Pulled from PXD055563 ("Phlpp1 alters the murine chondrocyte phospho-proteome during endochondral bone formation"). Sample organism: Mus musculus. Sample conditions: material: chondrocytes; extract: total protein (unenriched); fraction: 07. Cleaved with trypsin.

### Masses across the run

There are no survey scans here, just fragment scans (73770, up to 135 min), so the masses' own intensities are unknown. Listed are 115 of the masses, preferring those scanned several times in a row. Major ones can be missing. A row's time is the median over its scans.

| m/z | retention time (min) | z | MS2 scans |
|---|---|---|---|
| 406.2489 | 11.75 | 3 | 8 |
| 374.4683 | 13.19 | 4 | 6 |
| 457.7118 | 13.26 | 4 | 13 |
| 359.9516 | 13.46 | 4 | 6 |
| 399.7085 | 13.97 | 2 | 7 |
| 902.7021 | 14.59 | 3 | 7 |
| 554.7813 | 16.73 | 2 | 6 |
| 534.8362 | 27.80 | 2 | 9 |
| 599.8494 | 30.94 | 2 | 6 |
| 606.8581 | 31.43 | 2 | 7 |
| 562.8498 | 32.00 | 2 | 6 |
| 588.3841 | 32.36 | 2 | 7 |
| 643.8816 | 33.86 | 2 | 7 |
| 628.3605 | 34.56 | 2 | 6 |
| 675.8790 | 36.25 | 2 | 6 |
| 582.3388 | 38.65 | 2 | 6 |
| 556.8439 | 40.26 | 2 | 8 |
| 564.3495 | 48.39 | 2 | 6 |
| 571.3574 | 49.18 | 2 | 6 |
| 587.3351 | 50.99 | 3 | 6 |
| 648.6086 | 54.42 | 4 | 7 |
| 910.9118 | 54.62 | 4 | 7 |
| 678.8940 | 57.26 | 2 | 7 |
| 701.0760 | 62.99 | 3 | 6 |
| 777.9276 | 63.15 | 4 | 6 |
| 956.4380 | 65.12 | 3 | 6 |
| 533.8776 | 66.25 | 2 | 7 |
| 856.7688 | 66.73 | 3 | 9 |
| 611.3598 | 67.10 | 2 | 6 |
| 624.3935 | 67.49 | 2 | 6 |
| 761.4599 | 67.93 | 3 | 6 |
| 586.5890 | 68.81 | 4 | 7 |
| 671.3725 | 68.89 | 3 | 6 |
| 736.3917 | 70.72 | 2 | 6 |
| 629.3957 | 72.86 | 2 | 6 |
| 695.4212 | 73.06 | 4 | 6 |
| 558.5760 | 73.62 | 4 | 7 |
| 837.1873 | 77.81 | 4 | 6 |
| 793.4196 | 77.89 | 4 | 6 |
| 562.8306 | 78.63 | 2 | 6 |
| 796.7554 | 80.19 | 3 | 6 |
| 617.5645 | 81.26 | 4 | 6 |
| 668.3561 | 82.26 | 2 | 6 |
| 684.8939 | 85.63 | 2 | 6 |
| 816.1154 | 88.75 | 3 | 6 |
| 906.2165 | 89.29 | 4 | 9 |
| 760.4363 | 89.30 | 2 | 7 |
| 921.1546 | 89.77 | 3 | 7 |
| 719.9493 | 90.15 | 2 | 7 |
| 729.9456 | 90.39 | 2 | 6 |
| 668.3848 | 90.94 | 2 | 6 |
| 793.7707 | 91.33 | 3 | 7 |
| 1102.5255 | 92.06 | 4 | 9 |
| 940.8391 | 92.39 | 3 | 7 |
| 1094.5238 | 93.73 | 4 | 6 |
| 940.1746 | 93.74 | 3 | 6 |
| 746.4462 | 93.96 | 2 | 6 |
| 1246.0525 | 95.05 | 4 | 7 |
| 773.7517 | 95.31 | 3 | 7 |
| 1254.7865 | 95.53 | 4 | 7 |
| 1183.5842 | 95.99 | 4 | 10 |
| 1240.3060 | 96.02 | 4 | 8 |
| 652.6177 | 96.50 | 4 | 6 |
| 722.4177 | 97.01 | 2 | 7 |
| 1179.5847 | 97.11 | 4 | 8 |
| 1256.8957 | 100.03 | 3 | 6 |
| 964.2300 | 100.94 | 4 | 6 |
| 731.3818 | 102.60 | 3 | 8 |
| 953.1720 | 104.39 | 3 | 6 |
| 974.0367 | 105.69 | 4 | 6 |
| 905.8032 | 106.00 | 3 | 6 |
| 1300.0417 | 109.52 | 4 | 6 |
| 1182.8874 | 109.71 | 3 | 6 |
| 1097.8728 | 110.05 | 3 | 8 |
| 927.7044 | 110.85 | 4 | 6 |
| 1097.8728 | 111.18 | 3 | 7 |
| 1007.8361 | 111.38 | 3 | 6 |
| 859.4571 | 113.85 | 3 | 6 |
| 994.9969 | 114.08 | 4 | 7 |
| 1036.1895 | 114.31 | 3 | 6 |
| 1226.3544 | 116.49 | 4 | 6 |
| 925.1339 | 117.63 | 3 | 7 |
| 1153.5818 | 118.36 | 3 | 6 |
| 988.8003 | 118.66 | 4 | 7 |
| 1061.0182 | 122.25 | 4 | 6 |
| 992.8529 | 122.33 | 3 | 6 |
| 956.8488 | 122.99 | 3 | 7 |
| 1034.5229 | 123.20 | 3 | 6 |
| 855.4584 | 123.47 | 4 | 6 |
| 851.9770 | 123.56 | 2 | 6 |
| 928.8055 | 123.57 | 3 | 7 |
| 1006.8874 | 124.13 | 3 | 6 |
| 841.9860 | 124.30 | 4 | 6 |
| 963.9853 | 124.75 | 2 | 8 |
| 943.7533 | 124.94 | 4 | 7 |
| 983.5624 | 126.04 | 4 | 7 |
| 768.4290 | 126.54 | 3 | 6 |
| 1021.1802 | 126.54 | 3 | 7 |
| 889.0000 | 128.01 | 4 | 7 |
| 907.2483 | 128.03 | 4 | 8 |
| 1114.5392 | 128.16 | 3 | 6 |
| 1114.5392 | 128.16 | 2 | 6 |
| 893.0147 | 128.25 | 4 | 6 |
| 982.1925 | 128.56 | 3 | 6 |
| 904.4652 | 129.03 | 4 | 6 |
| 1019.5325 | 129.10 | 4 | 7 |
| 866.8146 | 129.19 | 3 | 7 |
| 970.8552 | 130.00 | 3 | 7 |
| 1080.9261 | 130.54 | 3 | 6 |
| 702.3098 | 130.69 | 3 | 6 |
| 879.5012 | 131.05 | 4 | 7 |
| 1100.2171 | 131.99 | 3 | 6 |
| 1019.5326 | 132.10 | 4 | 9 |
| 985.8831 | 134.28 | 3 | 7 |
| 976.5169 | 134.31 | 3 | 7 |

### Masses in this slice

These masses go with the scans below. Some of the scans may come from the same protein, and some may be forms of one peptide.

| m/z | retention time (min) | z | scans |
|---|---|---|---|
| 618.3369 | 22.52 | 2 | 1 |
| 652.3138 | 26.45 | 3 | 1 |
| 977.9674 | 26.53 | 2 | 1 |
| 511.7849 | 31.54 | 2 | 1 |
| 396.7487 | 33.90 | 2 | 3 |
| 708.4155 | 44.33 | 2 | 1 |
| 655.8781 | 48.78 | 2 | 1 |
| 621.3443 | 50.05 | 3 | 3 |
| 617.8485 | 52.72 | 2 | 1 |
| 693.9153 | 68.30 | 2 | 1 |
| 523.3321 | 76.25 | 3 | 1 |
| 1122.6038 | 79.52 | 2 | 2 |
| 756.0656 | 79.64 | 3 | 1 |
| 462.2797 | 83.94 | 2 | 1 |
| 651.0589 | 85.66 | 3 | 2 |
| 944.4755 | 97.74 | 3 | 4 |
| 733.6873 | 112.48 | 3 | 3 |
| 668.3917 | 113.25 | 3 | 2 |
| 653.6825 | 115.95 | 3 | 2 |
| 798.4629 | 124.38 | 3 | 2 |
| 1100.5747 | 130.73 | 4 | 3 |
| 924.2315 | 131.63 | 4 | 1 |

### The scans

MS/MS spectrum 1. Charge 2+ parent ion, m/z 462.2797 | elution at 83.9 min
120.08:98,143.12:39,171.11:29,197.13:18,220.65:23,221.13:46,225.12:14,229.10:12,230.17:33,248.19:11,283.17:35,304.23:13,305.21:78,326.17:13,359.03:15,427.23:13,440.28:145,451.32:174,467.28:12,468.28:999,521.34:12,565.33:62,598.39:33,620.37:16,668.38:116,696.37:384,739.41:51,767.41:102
Peaks accounted for: none
Possible sequences: no confident match

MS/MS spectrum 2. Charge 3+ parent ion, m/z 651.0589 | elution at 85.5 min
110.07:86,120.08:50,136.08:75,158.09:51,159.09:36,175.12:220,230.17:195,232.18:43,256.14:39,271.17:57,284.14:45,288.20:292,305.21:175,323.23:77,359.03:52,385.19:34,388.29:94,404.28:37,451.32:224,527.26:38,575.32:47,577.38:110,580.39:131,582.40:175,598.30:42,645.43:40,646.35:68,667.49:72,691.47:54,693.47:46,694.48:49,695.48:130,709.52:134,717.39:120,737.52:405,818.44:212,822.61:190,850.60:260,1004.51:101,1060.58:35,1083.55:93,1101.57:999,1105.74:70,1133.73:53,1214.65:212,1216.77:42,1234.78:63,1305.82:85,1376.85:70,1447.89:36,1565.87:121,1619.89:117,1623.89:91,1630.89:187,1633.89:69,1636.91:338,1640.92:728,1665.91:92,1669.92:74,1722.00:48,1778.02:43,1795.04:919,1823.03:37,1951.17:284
Peaks accounted for:
175.12,y1+
288.20,y2+
575.32,y5+
646.35,y6+
717.39,y7+
818.44,y8+
1004.51,y9+
1101.57,y10+
1214.65,y11+
737.52,b1+
850.60,b2+
1133.73,b4+
1234.78,b5+
1305.82,b6+
1376.85,b7+
1447.89,b8+
158.09,y1-NH3+
271.17,y2-NH3+
1083.55,y10-H2O+
1216.77,b5-H2O+
709.52,a1+
822.61,a2+
1105.74,a4+
1951.17,parent+
256.14,int PW-CO
284.14,int PW
385.19,int PWT
527.26,int PWTAA
598.30,int PWTAAA
159.09,immonium W
305.21,whole tag
Possible sequences:
1) (tmtpro)-K(tmtpro)IPWTAAASELR | confident, 99%

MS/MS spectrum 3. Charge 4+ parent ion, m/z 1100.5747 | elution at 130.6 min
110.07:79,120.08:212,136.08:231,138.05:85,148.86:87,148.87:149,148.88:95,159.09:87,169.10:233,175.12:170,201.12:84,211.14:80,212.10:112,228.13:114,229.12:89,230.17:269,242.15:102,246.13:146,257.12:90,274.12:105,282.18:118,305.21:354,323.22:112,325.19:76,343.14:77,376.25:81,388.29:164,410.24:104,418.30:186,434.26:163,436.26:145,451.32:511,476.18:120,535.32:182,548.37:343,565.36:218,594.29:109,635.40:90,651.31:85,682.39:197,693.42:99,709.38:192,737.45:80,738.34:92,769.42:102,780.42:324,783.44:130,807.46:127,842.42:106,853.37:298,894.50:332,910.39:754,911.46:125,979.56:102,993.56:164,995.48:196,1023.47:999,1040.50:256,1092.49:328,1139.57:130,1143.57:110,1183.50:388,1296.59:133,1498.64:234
Peaks accounted for:
451.32,y1+
565.36,y2+
693.42,y3+
807.46,y4+
894.50,y5+
993.56,y6+
434.26,b1+
594.29,b2+
651.31,b3+
738.34,b4+
853.37,b5+
910.39,b6+
1023.47,b7+
1183.50,b8+
1296.59,b9+
1498.64,b11+
995.48,a7+
169.10,int PA
201.12,int IS
211.14,int LP
228.13,int VQ
229.12,int DL
242.15,int QL
246.13,int IC(cam)-CO
257.12,int QQ
274.12,int IC(cam)
282.18,int LPA
410.24,int QLPA
476.18,int C(cam)ISD
120.08,immonium F
305.21,whole tag
Possible sequences:
1) (tmtpro)-EC(cam)GSDGIC(cam)ISDLILDVQQLPAIQTQSFIVSNQNK(tmtpro) | fairly confident, 90%

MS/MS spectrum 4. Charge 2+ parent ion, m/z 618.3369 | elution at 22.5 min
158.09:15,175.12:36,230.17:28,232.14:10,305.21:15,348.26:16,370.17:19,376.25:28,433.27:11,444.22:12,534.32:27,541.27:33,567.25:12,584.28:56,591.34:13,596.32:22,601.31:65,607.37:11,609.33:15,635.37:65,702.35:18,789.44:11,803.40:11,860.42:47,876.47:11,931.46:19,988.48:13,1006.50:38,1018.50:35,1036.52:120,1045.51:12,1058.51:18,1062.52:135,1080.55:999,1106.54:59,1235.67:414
Peaks accounted for:
175.12,y1+
232.14,y2+
601.31,y6+
702.35,y7+
803.40,y8+
860.42,y9+
376.25,b1+
433.27,b2+
534.32,b3+
635.37,b4+
789.44,b6+
876.47,b7+
158.09,y1-NH3+
584.28,y6-NH3+
348.26,a1+
607.37,a4+
609.33,parent-H2O++
1235.67,parent+
305.21,whole tag
Possible sequences:
1) (tmtpro)-AGTTPGSQGR | confident, 99%

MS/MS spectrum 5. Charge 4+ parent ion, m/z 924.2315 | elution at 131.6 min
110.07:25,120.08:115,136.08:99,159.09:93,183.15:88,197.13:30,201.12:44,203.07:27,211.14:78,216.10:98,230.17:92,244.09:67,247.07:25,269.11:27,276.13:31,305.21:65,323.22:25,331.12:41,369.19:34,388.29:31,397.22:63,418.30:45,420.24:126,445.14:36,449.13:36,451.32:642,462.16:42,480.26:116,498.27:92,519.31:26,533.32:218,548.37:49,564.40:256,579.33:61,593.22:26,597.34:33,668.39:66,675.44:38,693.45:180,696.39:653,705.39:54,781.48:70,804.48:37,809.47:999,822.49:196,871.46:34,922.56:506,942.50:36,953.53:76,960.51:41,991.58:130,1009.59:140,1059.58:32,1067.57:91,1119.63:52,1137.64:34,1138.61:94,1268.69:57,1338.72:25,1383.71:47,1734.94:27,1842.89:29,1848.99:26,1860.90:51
Peaks accounted for:
451.32,y1+
564.40,y2+
693.45,y3+
822.49,y4+
953.53,y5+
1067.57,y6+
1138.61,y7+
1338.72,y9+
1734.94,y12+
420.24,b1+
533.32,b2+
696.39,b3+
809.47,b4+
922.56,b5+
1009.59,b6+
1137.64,b7+
1268.69,b8+
1383.71,b9+
1860.90,b13+
675.44,y3-H2O+
804.48,y4-H2O+
991.58,b6-H2O+
1119.63,b7-H2O+
1842.89,b13-H2O+
668.39,a3+
781.48,a4+
183.15,int PI-CO
197.13,int VP
201.12,int IS
203.07,int DS
211.14,int PI
216.10,int SQ
244.09,int DQ
247.07,int MD
276.13,int QF
331.12,int SDQ
397.22,int PIW
449.13,int MDSD
462.16,int SQMD
498.27,int PIWT
597.34,int PIWTV
120.08,immonium F
136.08,immonium Y
159.09,immonium W
305.21,whole tag
Possible sequences:
1) (tmtpro)-DLYLISQMDSDQFVPIWTVANMEEIK(tmtpro) | confident, 99%

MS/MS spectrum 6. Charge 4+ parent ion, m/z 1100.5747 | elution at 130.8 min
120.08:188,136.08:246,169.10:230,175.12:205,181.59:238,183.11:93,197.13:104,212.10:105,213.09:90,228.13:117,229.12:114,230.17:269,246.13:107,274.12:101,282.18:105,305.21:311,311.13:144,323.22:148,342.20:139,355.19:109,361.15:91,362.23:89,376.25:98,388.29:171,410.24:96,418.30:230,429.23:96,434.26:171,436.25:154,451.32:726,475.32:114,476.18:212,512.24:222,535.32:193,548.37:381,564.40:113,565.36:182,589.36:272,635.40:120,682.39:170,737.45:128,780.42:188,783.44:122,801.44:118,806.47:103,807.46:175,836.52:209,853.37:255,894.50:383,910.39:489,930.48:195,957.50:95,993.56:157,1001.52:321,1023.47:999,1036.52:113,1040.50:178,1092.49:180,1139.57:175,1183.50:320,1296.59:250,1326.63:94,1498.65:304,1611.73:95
The same precursor as scan 3 and at about the same time. Shared peaks include scan 3's b8+, b9+, b11+, y1+, y2+, y4+, y5+ and y6+.
Peaks accounted for:
451.32,y1+
565.36,y2+
807.46,y4+
894.50,y5+
993.56,y6+
434.26,b1+
853.37,b5+
910.39,b6+
1023.47,b7+
1183.50,b8+
1296.59,b9+
1498.65,b11+
1611.73,b12+
282.18,int LPA
342.20,int DLI
361.15,int C(cam)IS
410.24,int QLPA
429.23,int ISDL
476.18,int C(cam)ISD
120.08,immonium F
305.21,whole tag
Possible sequences:
1) (tmtpro)-EC(cam)GSDGIC(cam)ISDLILDVQQLPAIQTQSFIVSNQNK(tmtpro) | fairly confident, 90%

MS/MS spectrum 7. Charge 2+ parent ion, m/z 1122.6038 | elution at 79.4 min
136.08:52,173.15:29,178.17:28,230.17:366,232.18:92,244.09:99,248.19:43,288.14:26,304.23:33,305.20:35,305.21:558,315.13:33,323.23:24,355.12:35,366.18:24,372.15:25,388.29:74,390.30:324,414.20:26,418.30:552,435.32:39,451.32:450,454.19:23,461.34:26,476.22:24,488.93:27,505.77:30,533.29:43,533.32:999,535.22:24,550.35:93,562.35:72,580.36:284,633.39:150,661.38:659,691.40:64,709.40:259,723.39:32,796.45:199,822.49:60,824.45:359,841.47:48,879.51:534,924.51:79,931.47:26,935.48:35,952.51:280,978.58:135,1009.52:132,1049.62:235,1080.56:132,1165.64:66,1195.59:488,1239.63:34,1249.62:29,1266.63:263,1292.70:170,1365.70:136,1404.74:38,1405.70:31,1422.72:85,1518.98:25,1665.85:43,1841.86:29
Peaks accounted for:
451.32,y1+
580.36,y2+
709.40,y3+
822.49,y4+
879.51,y5+
978.58,y6+
1049.62,y7+
1292.70,y10+
418.30,b1+
533.32,b2+
661.38,b3+
824.45,b4+
952.51,b5+
1009.52,b6+
1080.56,b7+
1195.59,b8+
1266.63,b9+
1365.70,b10+
1422.72,b11+
562.35,y2-H2O+
691.40,y3-H2O+
935.48,b5-NH3+
1405.70,b11-NH3+
390.30,a1+
633.39,a3+
796.45,a4+
924.51,a5+
244.09,int DQ
315.13,int GADA
372.15,int QGAD
535.22,int DQYQ
136.08,immonium Y
305.21,whole tag
Possible sequences:
1) (tmtpro)-IDQYQGADAVGLEEK(tmtpro) | confident, 99%

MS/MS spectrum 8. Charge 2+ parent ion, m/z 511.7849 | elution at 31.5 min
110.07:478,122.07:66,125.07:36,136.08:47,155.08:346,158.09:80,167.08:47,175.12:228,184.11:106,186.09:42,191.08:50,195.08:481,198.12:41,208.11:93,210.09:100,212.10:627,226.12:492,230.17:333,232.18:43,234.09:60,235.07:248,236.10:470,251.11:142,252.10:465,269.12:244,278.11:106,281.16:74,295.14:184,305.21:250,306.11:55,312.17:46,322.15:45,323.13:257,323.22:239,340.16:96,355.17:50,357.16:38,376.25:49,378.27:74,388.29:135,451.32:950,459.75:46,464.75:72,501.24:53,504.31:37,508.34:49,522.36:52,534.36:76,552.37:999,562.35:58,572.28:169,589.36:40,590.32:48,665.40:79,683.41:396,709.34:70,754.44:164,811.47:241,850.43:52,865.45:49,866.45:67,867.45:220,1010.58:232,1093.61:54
Peaks accounted for:
451.32,y1+
552.37,y2+
683.41,y3+
754.44,y4+
811.47,y5+
212.10,b2+
269.12,b3+
340.16,b4+
534.36,y2-H2O+
665.40,y3-H2O+
195.08,b2-NH3+
251.11,b3-H2O+
252.10,b3-NH3+
322.15,b4-H2O+
323.13,b4-NH3+
184.11,a2+
312.17,a4+
155.08,int PG
226.12,int PGA
357.16,int PGAM
305.21,whole tag
Possible sequences:
1) NPGAMTK(tmtpro) | confident, 98%

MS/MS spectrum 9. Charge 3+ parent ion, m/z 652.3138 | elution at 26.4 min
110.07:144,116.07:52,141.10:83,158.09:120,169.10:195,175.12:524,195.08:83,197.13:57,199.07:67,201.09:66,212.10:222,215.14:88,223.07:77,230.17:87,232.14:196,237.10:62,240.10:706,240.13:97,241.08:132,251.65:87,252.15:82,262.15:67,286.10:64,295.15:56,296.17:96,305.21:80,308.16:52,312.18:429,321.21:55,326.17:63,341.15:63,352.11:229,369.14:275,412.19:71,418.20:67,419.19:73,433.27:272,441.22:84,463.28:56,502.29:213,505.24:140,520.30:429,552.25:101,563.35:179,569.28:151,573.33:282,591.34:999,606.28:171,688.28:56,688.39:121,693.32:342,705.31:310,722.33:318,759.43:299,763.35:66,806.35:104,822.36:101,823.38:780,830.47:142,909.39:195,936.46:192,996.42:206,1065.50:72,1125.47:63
Peaks accounted for:
175.12,y1+
232.14,y2+
418.20,y4+
505.24,y5+
606.28,y6+
693.32,y7+
822.36,y8+
909.39,y9+
996.42,y10+
1125.47,y11+
433.27,b1+
520.30,b2+
591.34,b3+
688.39,b4+
759.43,b5+
830.47,b6+
158.09,y1-NH3+
502.29,b2-H2O+
573.33,b3-H2O+
563.35,a3+
141.10,int AP-CO
169.10,int AP
201.09,int AE
240.13,int APA
305.21,whole tag
Possible sequences:
1) (tmtpro)-QSAPAAESSESTSGEGR | confident, 99%

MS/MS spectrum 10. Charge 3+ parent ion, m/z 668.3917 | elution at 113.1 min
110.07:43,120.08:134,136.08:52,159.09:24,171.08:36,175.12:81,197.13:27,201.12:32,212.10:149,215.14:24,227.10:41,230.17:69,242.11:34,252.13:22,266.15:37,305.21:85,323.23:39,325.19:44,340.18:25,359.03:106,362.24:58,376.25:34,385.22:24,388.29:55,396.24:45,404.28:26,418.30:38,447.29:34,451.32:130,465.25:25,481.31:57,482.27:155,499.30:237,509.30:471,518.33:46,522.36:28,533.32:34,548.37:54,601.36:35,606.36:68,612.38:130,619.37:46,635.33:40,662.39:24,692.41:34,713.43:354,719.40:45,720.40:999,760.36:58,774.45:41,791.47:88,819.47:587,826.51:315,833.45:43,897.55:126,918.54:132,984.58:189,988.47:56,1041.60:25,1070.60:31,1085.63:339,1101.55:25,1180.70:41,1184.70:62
Peaks accounted for:
175.12,y1+
499.30,y4+
612.38,y5+
713.43,y6+
826.51,y7+
897.55,y8+
984.58,y9+
1085.63,y10+
1184.70,y11+
362.24,b1+
509.30,b2+
606.36,b3+
720.40,b4+
819.47,b5+
918.54,b6+
385.22,y3-NH3+
482.27,y4-NH3+
481.31,a2+
692.41,a4+
791.47,a5+
662.39,parent-H2O+++
197.13,int IT-H2O
201.12,int VT
212.10,int PN
215.14,int IT
325.19,int LPN
120.08,immonium F
305.21,whole tag
Possible sequences:
1) (tmtpro)-GFPNVVTSAITLPNIR | confident, 99%

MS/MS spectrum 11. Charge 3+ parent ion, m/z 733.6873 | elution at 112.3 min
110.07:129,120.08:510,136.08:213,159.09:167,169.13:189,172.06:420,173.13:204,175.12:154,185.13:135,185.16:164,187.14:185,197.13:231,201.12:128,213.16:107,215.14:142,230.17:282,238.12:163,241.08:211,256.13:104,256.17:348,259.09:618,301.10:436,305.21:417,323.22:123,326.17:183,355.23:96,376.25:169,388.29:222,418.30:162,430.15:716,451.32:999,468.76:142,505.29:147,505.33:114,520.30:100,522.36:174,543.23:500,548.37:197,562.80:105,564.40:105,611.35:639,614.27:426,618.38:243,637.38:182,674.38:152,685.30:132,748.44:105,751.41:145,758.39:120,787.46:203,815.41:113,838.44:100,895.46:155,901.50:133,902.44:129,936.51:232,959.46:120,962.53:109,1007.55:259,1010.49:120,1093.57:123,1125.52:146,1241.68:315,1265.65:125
Peaks accounted for: none
Possible sequences: none found

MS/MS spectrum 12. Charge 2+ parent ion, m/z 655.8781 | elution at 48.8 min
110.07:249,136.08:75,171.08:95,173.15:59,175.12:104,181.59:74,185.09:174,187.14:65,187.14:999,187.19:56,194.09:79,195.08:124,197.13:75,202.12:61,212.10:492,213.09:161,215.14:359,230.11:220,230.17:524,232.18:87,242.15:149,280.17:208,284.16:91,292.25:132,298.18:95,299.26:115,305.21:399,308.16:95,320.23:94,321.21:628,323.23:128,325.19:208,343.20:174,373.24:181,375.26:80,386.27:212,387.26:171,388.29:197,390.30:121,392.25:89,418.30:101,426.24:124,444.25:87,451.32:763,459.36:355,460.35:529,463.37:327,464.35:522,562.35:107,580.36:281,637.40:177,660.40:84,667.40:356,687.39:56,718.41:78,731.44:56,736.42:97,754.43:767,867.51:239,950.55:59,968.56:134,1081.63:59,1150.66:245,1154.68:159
Peaks accounted for:
451.32,y1+
580.36,y2+
667.40,y3+
754.43,y4+
867.51,y5+
968.56,y6+
215.14,b2+
343.20,b3+
444.25,b4+
562.35,y2-H2O+
736.42,y4-H2O+
950.55,y6-H2O+
197.13,b2-H2O+
325.19,b3-H2O+
426.24,b4-H2O+
187.14,a2+
305.21,whole tag
Possible sequences:
1) TLQTLSSEK(tmtpro) | confident, 99%

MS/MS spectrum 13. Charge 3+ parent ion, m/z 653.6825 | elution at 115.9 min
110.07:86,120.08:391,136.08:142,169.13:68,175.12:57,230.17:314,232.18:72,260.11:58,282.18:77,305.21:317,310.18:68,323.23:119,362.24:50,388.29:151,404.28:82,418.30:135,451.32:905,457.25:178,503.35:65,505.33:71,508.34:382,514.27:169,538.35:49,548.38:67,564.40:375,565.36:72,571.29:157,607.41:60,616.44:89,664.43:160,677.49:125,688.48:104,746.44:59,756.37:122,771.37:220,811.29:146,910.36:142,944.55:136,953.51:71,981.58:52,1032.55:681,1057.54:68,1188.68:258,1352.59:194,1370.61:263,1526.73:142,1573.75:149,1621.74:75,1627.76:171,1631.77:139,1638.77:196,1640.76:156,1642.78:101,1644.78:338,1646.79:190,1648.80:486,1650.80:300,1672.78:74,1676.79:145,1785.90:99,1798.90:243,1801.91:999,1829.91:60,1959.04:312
Peaks accounted for: none
Possible sequences: unassigned

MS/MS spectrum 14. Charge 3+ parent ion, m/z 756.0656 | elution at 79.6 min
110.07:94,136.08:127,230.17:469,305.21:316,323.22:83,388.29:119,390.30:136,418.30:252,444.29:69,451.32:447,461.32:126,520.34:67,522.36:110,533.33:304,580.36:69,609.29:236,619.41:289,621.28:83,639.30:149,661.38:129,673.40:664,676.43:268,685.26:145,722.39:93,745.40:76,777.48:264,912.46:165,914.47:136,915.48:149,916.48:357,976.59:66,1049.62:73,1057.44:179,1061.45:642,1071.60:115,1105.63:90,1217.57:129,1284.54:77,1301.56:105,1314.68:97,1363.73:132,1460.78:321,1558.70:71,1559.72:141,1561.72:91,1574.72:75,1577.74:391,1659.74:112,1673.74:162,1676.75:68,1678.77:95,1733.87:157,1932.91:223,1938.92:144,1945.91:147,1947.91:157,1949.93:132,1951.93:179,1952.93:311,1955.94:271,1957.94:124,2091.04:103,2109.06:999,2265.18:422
Against scan 7, the neutral mass is about 21.98 Da heavier. Shared peaks include scan 7's b1+, b2+, b3+, y1+, y2+ and y7+. Shifted by that mass: scan 7's b8+ to 1217.57, y10+ to 1314.68.
Peaks accounted for:
451.32,y1+
580.36,y2+
1049.62,y7+
1314.68,y10+
1733.87,y13+
418.30,b1+
533.33,b2+
661.38,b3+
1217.57,b8+
390.30,a1+
136.08,immonium Y
305.21,whole tag
Possible sequences:
1) (tmtpro)-IDQYQGADAVGLEEK(tmtpro), carrying a sodium ion in place of a proton (+21.982 Da) at an undetermined site | fairly confident, 90%

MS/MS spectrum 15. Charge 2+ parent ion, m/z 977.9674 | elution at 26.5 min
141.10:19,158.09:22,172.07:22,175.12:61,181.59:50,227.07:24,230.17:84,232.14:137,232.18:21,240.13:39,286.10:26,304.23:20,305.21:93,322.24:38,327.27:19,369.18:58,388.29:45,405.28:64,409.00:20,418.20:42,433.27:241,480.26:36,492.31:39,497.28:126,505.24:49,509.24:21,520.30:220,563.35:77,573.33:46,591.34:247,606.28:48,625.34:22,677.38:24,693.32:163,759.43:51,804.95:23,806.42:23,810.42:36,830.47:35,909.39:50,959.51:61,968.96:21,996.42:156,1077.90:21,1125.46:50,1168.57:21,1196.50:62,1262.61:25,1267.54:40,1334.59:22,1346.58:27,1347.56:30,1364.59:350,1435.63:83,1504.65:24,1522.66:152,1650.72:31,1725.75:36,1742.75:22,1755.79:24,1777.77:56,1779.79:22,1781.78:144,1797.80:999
Same neutral mass as scan 9, in a different charge state and at about the same time. Recurring here: that scan's y2+, y4+, y5+, y6+, y7+, y9+, y10+ and y11+.
Peaks accounted for:
175.12,y1+
232.14,y2+
418.20,y4+
505.24,y5+
606.28,y6+
693.32,y7+
909.39,y9+
996.42,y10+
1125.46,y11+
1196.50,y12+
1267.54,y13+
1364.59,y14+
1435.63,y15+
1522.66,y16+
433.27,b1+
520.30,b2+
591.34,b3+
759.43,b5+
830.47,b6+
959.51,b7+
1262.61,b10+
158.09,y1-NH3+
1346.58,y14-H2O+
1347.56,y14-NH3+
1504.65,y16-H2O+
573.33,b3-H2O+
405.28,a1+
492.31,a2+
563.35,a3+
968.96,parent-H2O++
240.13,int APA
369.18,int PAAE
305.21,whole tag
Possible sequences:
1) (tmtpro)-QSAPAAESSESTSGEGR | confident, 99%

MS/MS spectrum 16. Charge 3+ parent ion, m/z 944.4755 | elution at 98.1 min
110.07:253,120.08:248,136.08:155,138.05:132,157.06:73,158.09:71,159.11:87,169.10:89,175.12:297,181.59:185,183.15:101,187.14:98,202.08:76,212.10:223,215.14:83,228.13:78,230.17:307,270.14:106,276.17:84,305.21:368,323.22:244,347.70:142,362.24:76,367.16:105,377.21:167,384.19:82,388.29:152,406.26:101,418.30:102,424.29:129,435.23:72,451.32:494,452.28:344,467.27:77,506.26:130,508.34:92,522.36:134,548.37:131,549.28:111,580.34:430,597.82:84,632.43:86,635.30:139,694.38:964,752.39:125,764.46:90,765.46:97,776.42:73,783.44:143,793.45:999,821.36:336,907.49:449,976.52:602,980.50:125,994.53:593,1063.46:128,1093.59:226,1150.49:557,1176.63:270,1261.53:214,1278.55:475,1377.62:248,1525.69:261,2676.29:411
Peaks accounted for:
175.12,y1+
276.17,y2+
377.21,y3+
506.26,y4+
635.30,y5+
821.36,y7+
1063.46,y9+
1150.49,y10+
1278.55,y11+
1377.62,y12+
452.28,b1+
580.34,b2+
694.38,b3+
793.45,b4+
907.49,b5+
994.53,b6+
1093.59,b7+
158.09,y1-NH3+
1261.53,y11-NH3+
776.42,b4-NH3+
976.52,b6-H2O+
1176.63,b8-H2O+
424.29,a1+
765.46,a4+
187.14,int TL-CO
202.08,int NS
215.14,int TL
228.13,int VQ
120.08,immonium F
305.21,whole tag
Possible sequences:
1) (tmtpro)-FQNVNSVTLFVQSNQGEEETTR | confident, 99%

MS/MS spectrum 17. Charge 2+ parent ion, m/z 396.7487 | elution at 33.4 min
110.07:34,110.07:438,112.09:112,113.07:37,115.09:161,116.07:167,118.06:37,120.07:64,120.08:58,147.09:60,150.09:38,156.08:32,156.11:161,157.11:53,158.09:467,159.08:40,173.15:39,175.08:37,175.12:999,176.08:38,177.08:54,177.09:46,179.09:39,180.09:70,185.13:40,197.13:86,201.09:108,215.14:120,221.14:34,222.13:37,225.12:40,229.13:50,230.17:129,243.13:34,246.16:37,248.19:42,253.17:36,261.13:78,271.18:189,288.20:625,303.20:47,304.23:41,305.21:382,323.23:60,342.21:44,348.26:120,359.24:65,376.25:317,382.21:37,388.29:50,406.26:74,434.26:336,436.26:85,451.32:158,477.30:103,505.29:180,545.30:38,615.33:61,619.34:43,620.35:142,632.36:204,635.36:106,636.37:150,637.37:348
Peaks accounted for: none
Possible sequences: no confident match

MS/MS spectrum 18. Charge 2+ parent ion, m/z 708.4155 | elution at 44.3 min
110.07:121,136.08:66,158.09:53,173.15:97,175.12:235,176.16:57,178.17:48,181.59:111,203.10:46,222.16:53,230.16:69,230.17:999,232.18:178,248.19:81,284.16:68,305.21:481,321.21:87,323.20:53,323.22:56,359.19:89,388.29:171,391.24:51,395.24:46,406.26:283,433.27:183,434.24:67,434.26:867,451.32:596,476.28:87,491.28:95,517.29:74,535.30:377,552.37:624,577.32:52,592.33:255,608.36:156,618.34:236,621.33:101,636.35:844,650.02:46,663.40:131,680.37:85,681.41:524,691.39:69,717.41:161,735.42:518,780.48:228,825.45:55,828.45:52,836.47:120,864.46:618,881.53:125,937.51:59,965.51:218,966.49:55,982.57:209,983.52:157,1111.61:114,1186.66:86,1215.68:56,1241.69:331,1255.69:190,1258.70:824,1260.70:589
Peaks accounted for:
451.32,y1+
552.37,y2+
681.41,y3+
780.48,y4+
881.53,y5+
982.57,y6+
434.26,b1+
535.30,b2+
636.35,b3+
735.42,b4+
864.46,b5+
965.51,b6+
663.40,y3-H2O+
517.29,b2-H2O+
618.34,b3-H2O+
717.41,b4-H2O+
406.26,a1+
608.36,a3+
836.47,a5+
937.51,a6+
203.10,int TT
305.21,whole tag
Possible sequences:
1) (tmtpro)-ETTVETK(tmtpro) | confident, 99%

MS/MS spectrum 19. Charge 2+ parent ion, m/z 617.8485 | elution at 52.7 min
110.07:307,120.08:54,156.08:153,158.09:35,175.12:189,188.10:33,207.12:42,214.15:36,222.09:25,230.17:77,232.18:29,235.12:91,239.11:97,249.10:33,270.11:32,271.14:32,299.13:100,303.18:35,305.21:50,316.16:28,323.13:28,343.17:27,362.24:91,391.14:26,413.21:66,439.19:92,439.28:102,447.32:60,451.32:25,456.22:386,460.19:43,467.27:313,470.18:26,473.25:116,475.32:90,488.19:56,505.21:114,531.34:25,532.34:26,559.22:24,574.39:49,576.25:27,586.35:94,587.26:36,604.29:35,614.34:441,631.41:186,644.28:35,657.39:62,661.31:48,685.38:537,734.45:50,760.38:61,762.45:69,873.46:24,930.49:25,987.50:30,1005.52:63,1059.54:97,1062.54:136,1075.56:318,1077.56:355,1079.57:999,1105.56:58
Peaks accounted for:
175.12,y1+
303.18,y2+
473.25,y4+
604.29,y5+
661.31,y6+
760.38,y7+
873.46,y8+
362.24,b1+
475.32,b2+
574.39,b3+
631.41,b4+
762.45,b5+
158.09,y1-NH3+
343.17,y3-NH3+
456.22,y4-NH3+
587.26,y5-NH3+
644.28,y6-NH3+
447.32,a2+
734.45,a5+
299.13,int P(ox)GQ
305.21,whole tag
Possible sequences:
1) (tmtpro)-GIVGMP(ox)GQR | confident, 98%

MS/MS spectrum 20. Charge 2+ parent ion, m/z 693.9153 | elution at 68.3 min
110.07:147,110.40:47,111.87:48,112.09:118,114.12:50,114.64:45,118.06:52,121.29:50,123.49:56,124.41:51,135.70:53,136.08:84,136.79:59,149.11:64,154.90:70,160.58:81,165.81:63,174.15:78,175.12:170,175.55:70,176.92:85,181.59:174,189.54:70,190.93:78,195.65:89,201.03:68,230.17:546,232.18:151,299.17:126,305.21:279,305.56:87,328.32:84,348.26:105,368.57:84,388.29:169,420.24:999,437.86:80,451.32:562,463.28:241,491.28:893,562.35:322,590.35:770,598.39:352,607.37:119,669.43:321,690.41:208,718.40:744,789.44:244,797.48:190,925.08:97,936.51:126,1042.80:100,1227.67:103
Peaks accounted for:
451.32,y1+
598.39,y2+
669.43,y3+
797.48,y4+
420.24,b1+
491.28,b2+
590.35,b3+
718.40,b4+
789.44,b5+
936.51,b6+
463.28,a2+
562.35,a3+
690.41,a4+
299.17,int AVQ
305.21,whole tag
Possible sequences:
1) (tmtpro)-DAVQAFK(tmtpro) | confident, 99%

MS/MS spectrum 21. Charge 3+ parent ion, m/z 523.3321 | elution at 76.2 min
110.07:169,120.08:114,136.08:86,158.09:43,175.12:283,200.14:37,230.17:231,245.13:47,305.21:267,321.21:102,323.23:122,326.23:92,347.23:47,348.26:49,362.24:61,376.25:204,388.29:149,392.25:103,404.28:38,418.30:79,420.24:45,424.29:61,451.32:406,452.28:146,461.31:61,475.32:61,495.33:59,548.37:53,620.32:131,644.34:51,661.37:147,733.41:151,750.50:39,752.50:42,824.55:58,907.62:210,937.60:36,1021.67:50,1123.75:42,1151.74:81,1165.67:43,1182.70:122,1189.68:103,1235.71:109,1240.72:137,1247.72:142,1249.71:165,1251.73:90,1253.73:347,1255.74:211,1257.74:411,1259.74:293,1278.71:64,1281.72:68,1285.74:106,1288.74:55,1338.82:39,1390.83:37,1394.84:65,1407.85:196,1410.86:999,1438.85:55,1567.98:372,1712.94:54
Peaks accounted for:
175.12,y1+
661.37,y5+
362.24,b1+
475.32,b2+
907.62,b3+
1151.74,b5+
158.09,y1-NH3+
644.34,y5-NH3+
1123.75,a5+
1567.98,parent+
120.08,immonium F
305.21,whole tag
Possible sequences:
1) (tmtpro)-GIK(tmtpro)PFLER | fairly confident, 90%

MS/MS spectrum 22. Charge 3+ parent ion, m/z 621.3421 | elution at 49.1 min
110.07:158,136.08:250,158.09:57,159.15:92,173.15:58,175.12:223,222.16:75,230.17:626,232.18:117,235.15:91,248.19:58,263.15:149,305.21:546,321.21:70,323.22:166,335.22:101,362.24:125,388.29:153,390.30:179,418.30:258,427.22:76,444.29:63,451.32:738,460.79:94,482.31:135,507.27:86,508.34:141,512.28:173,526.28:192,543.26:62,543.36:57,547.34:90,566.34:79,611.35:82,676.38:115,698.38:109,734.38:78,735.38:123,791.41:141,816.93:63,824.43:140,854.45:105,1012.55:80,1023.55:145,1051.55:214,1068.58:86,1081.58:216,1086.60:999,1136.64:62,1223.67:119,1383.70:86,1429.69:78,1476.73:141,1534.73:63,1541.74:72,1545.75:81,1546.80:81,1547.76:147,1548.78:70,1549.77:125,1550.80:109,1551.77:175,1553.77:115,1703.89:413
Peaks accounted for:
451.32,y1+
611.35,y2+
698.38,y3+
1051.55,b6+
526.28,b6++
1023.55,y6-H2O+
512.28,y6-H2O++
1383.70,y9-H2O+
543.36,b2-NH3+
305.21,whole tag
Possible sequences:
1) (tmtpro)-RVC(cam)TTELSC(cam)K(tmtpro) | fairly confident, 90%

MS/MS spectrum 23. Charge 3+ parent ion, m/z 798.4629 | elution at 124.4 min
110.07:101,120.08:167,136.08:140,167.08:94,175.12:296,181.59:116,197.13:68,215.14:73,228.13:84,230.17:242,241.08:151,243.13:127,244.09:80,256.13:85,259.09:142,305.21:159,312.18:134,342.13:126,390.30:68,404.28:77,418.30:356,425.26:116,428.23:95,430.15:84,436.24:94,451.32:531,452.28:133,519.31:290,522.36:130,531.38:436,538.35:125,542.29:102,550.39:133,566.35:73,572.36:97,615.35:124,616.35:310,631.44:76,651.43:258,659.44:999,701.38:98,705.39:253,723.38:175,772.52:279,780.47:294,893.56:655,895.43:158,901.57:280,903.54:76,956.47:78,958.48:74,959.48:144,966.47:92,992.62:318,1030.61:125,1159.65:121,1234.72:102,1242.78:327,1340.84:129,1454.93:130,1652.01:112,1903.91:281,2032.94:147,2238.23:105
Peaks accounted for:
175.12,y1+
312.18,y2+
425.26,y3+
538.35,y4+
651.43,y5+
780.47,y6+
893.56,y7+
992.62,y8+
1234.72,y10+
418.30,b1+
531.38,b2+
659.44,b3+
772.52,b4+
901.57,b5+
1030.61,b6+
1159.65,b7+
390.30,a1+
631.44,a3+
215.14,int LE-CO
228.13,int QV
241.08,int EE-H2O
243.13,int LE
244.09,int EN
259.09,int EE
110.07,immonium H
305.21,whole tag
Possible sequences:
1) (tmtpro)-LLQLEEENQVLELLIHR | confident, 99%

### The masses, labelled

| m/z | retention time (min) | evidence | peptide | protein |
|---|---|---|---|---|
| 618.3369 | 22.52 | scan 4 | (tmtpro)-AGTTPGSQGR | Srfbp1 |
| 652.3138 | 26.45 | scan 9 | (tmtpro)-QSAPAAESSESTSGEGR | Srfbp1 |
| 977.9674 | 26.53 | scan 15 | (tmtpro)-QSAPAAESSESTSGEGR | Srfbp1 |
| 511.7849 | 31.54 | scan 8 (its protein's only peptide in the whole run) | NPGAMTK(tmtpro) | Mical1 (rests on one peptide) |
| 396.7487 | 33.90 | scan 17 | not assigned | - |
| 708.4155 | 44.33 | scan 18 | (tmtpro)-ETTVETK(tmtpro) | Prg4 |
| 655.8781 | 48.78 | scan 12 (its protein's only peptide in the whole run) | TLQTLSSEK(tmtpro) | Dclk1 (rests on one peptide) |
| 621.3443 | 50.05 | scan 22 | (tmtpro)-RVC(cam)TTELSC(cam)K(tmtpro) | Prg4 |
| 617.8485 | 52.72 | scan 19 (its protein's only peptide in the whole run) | (tmtpro)-GIVGMP(ox)GQR | Col5a2 (rests on one peptide) |
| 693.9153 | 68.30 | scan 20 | (tmtpro)-DAVQAFK(tmtpro) | Srfbp1 |
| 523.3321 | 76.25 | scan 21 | (tmtpro)-GIK(tmtpro)PFLER | Anln |
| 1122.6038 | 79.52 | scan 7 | (tmtpro)-IDQYQGADAVGLEEK(tmtpro) | Txnl1 |
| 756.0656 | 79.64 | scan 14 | (tmtpro)-IDQYQGADAVGLEEK(tmtpro) and a sodium ion in place of a proton (+21.982 Da), position not fixed by the fragments | Txnl1 |
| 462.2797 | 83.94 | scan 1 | not assigned | - |
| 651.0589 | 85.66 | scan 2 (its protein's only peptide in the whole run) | (tmtpro)-K(tmtpro)IPWTAAASELR | Slirp (rests on one peptide) |
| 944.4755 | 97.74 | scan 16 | (tmtpro)-FQNVNSVTLFVQSNQGEEETTR | Txnl1 |
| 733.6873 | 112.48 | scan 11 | not assigned | - |
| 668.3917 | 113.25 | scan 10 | (tmtpro)-GFPNVVTSAITLPNIR | Prg4 |
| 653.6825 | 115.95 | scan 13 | not assigned | - |
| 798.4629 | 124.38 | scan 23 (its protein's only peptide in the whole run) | (tmtpro)-LLQLEEENQVLELLIHR | Med4 (rests on one peptide) |
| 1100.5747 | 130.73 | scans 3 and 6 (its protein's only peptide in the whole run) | (tmtpro)-EC(cam)GSDGIC(cam)ISDLILDVQQLPAIQTQSFIVSNQNK(tmtpro) | Itga2 (rests on one peptide) |
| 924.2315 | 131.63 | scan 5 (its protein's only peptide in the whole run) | (tmtpro)-DLYLISQMDSDQFVPIWTVANMEEIK(tmtpro) | Larp4 (rests on one peptide) |

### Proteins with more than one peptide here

- Scans 4, 9, 15 and 20: 3 peptides of Serum response factor-binding protein 1 (Srfbp1, Q9CZ91). These scans cover residues 128-134, 138-154 and 208-217 of its 441 residues.
- Scans 7, 14 and 16: 2 peptides of Thioredoxin-like protein 1 (Txnl1, Q8CDN6). These scans cover residues 88-102 and 238-259 of its 289 residues.
- Scans 10, 18 and 22: 3 peptides of Proteoglycan 4 (megakaryocyte stimulating factor, articular superficial zone protein) (Prg4, E0CZ58). These scans cover residues 62-71, 278-284 and 1162-1177 of its 1221 residues.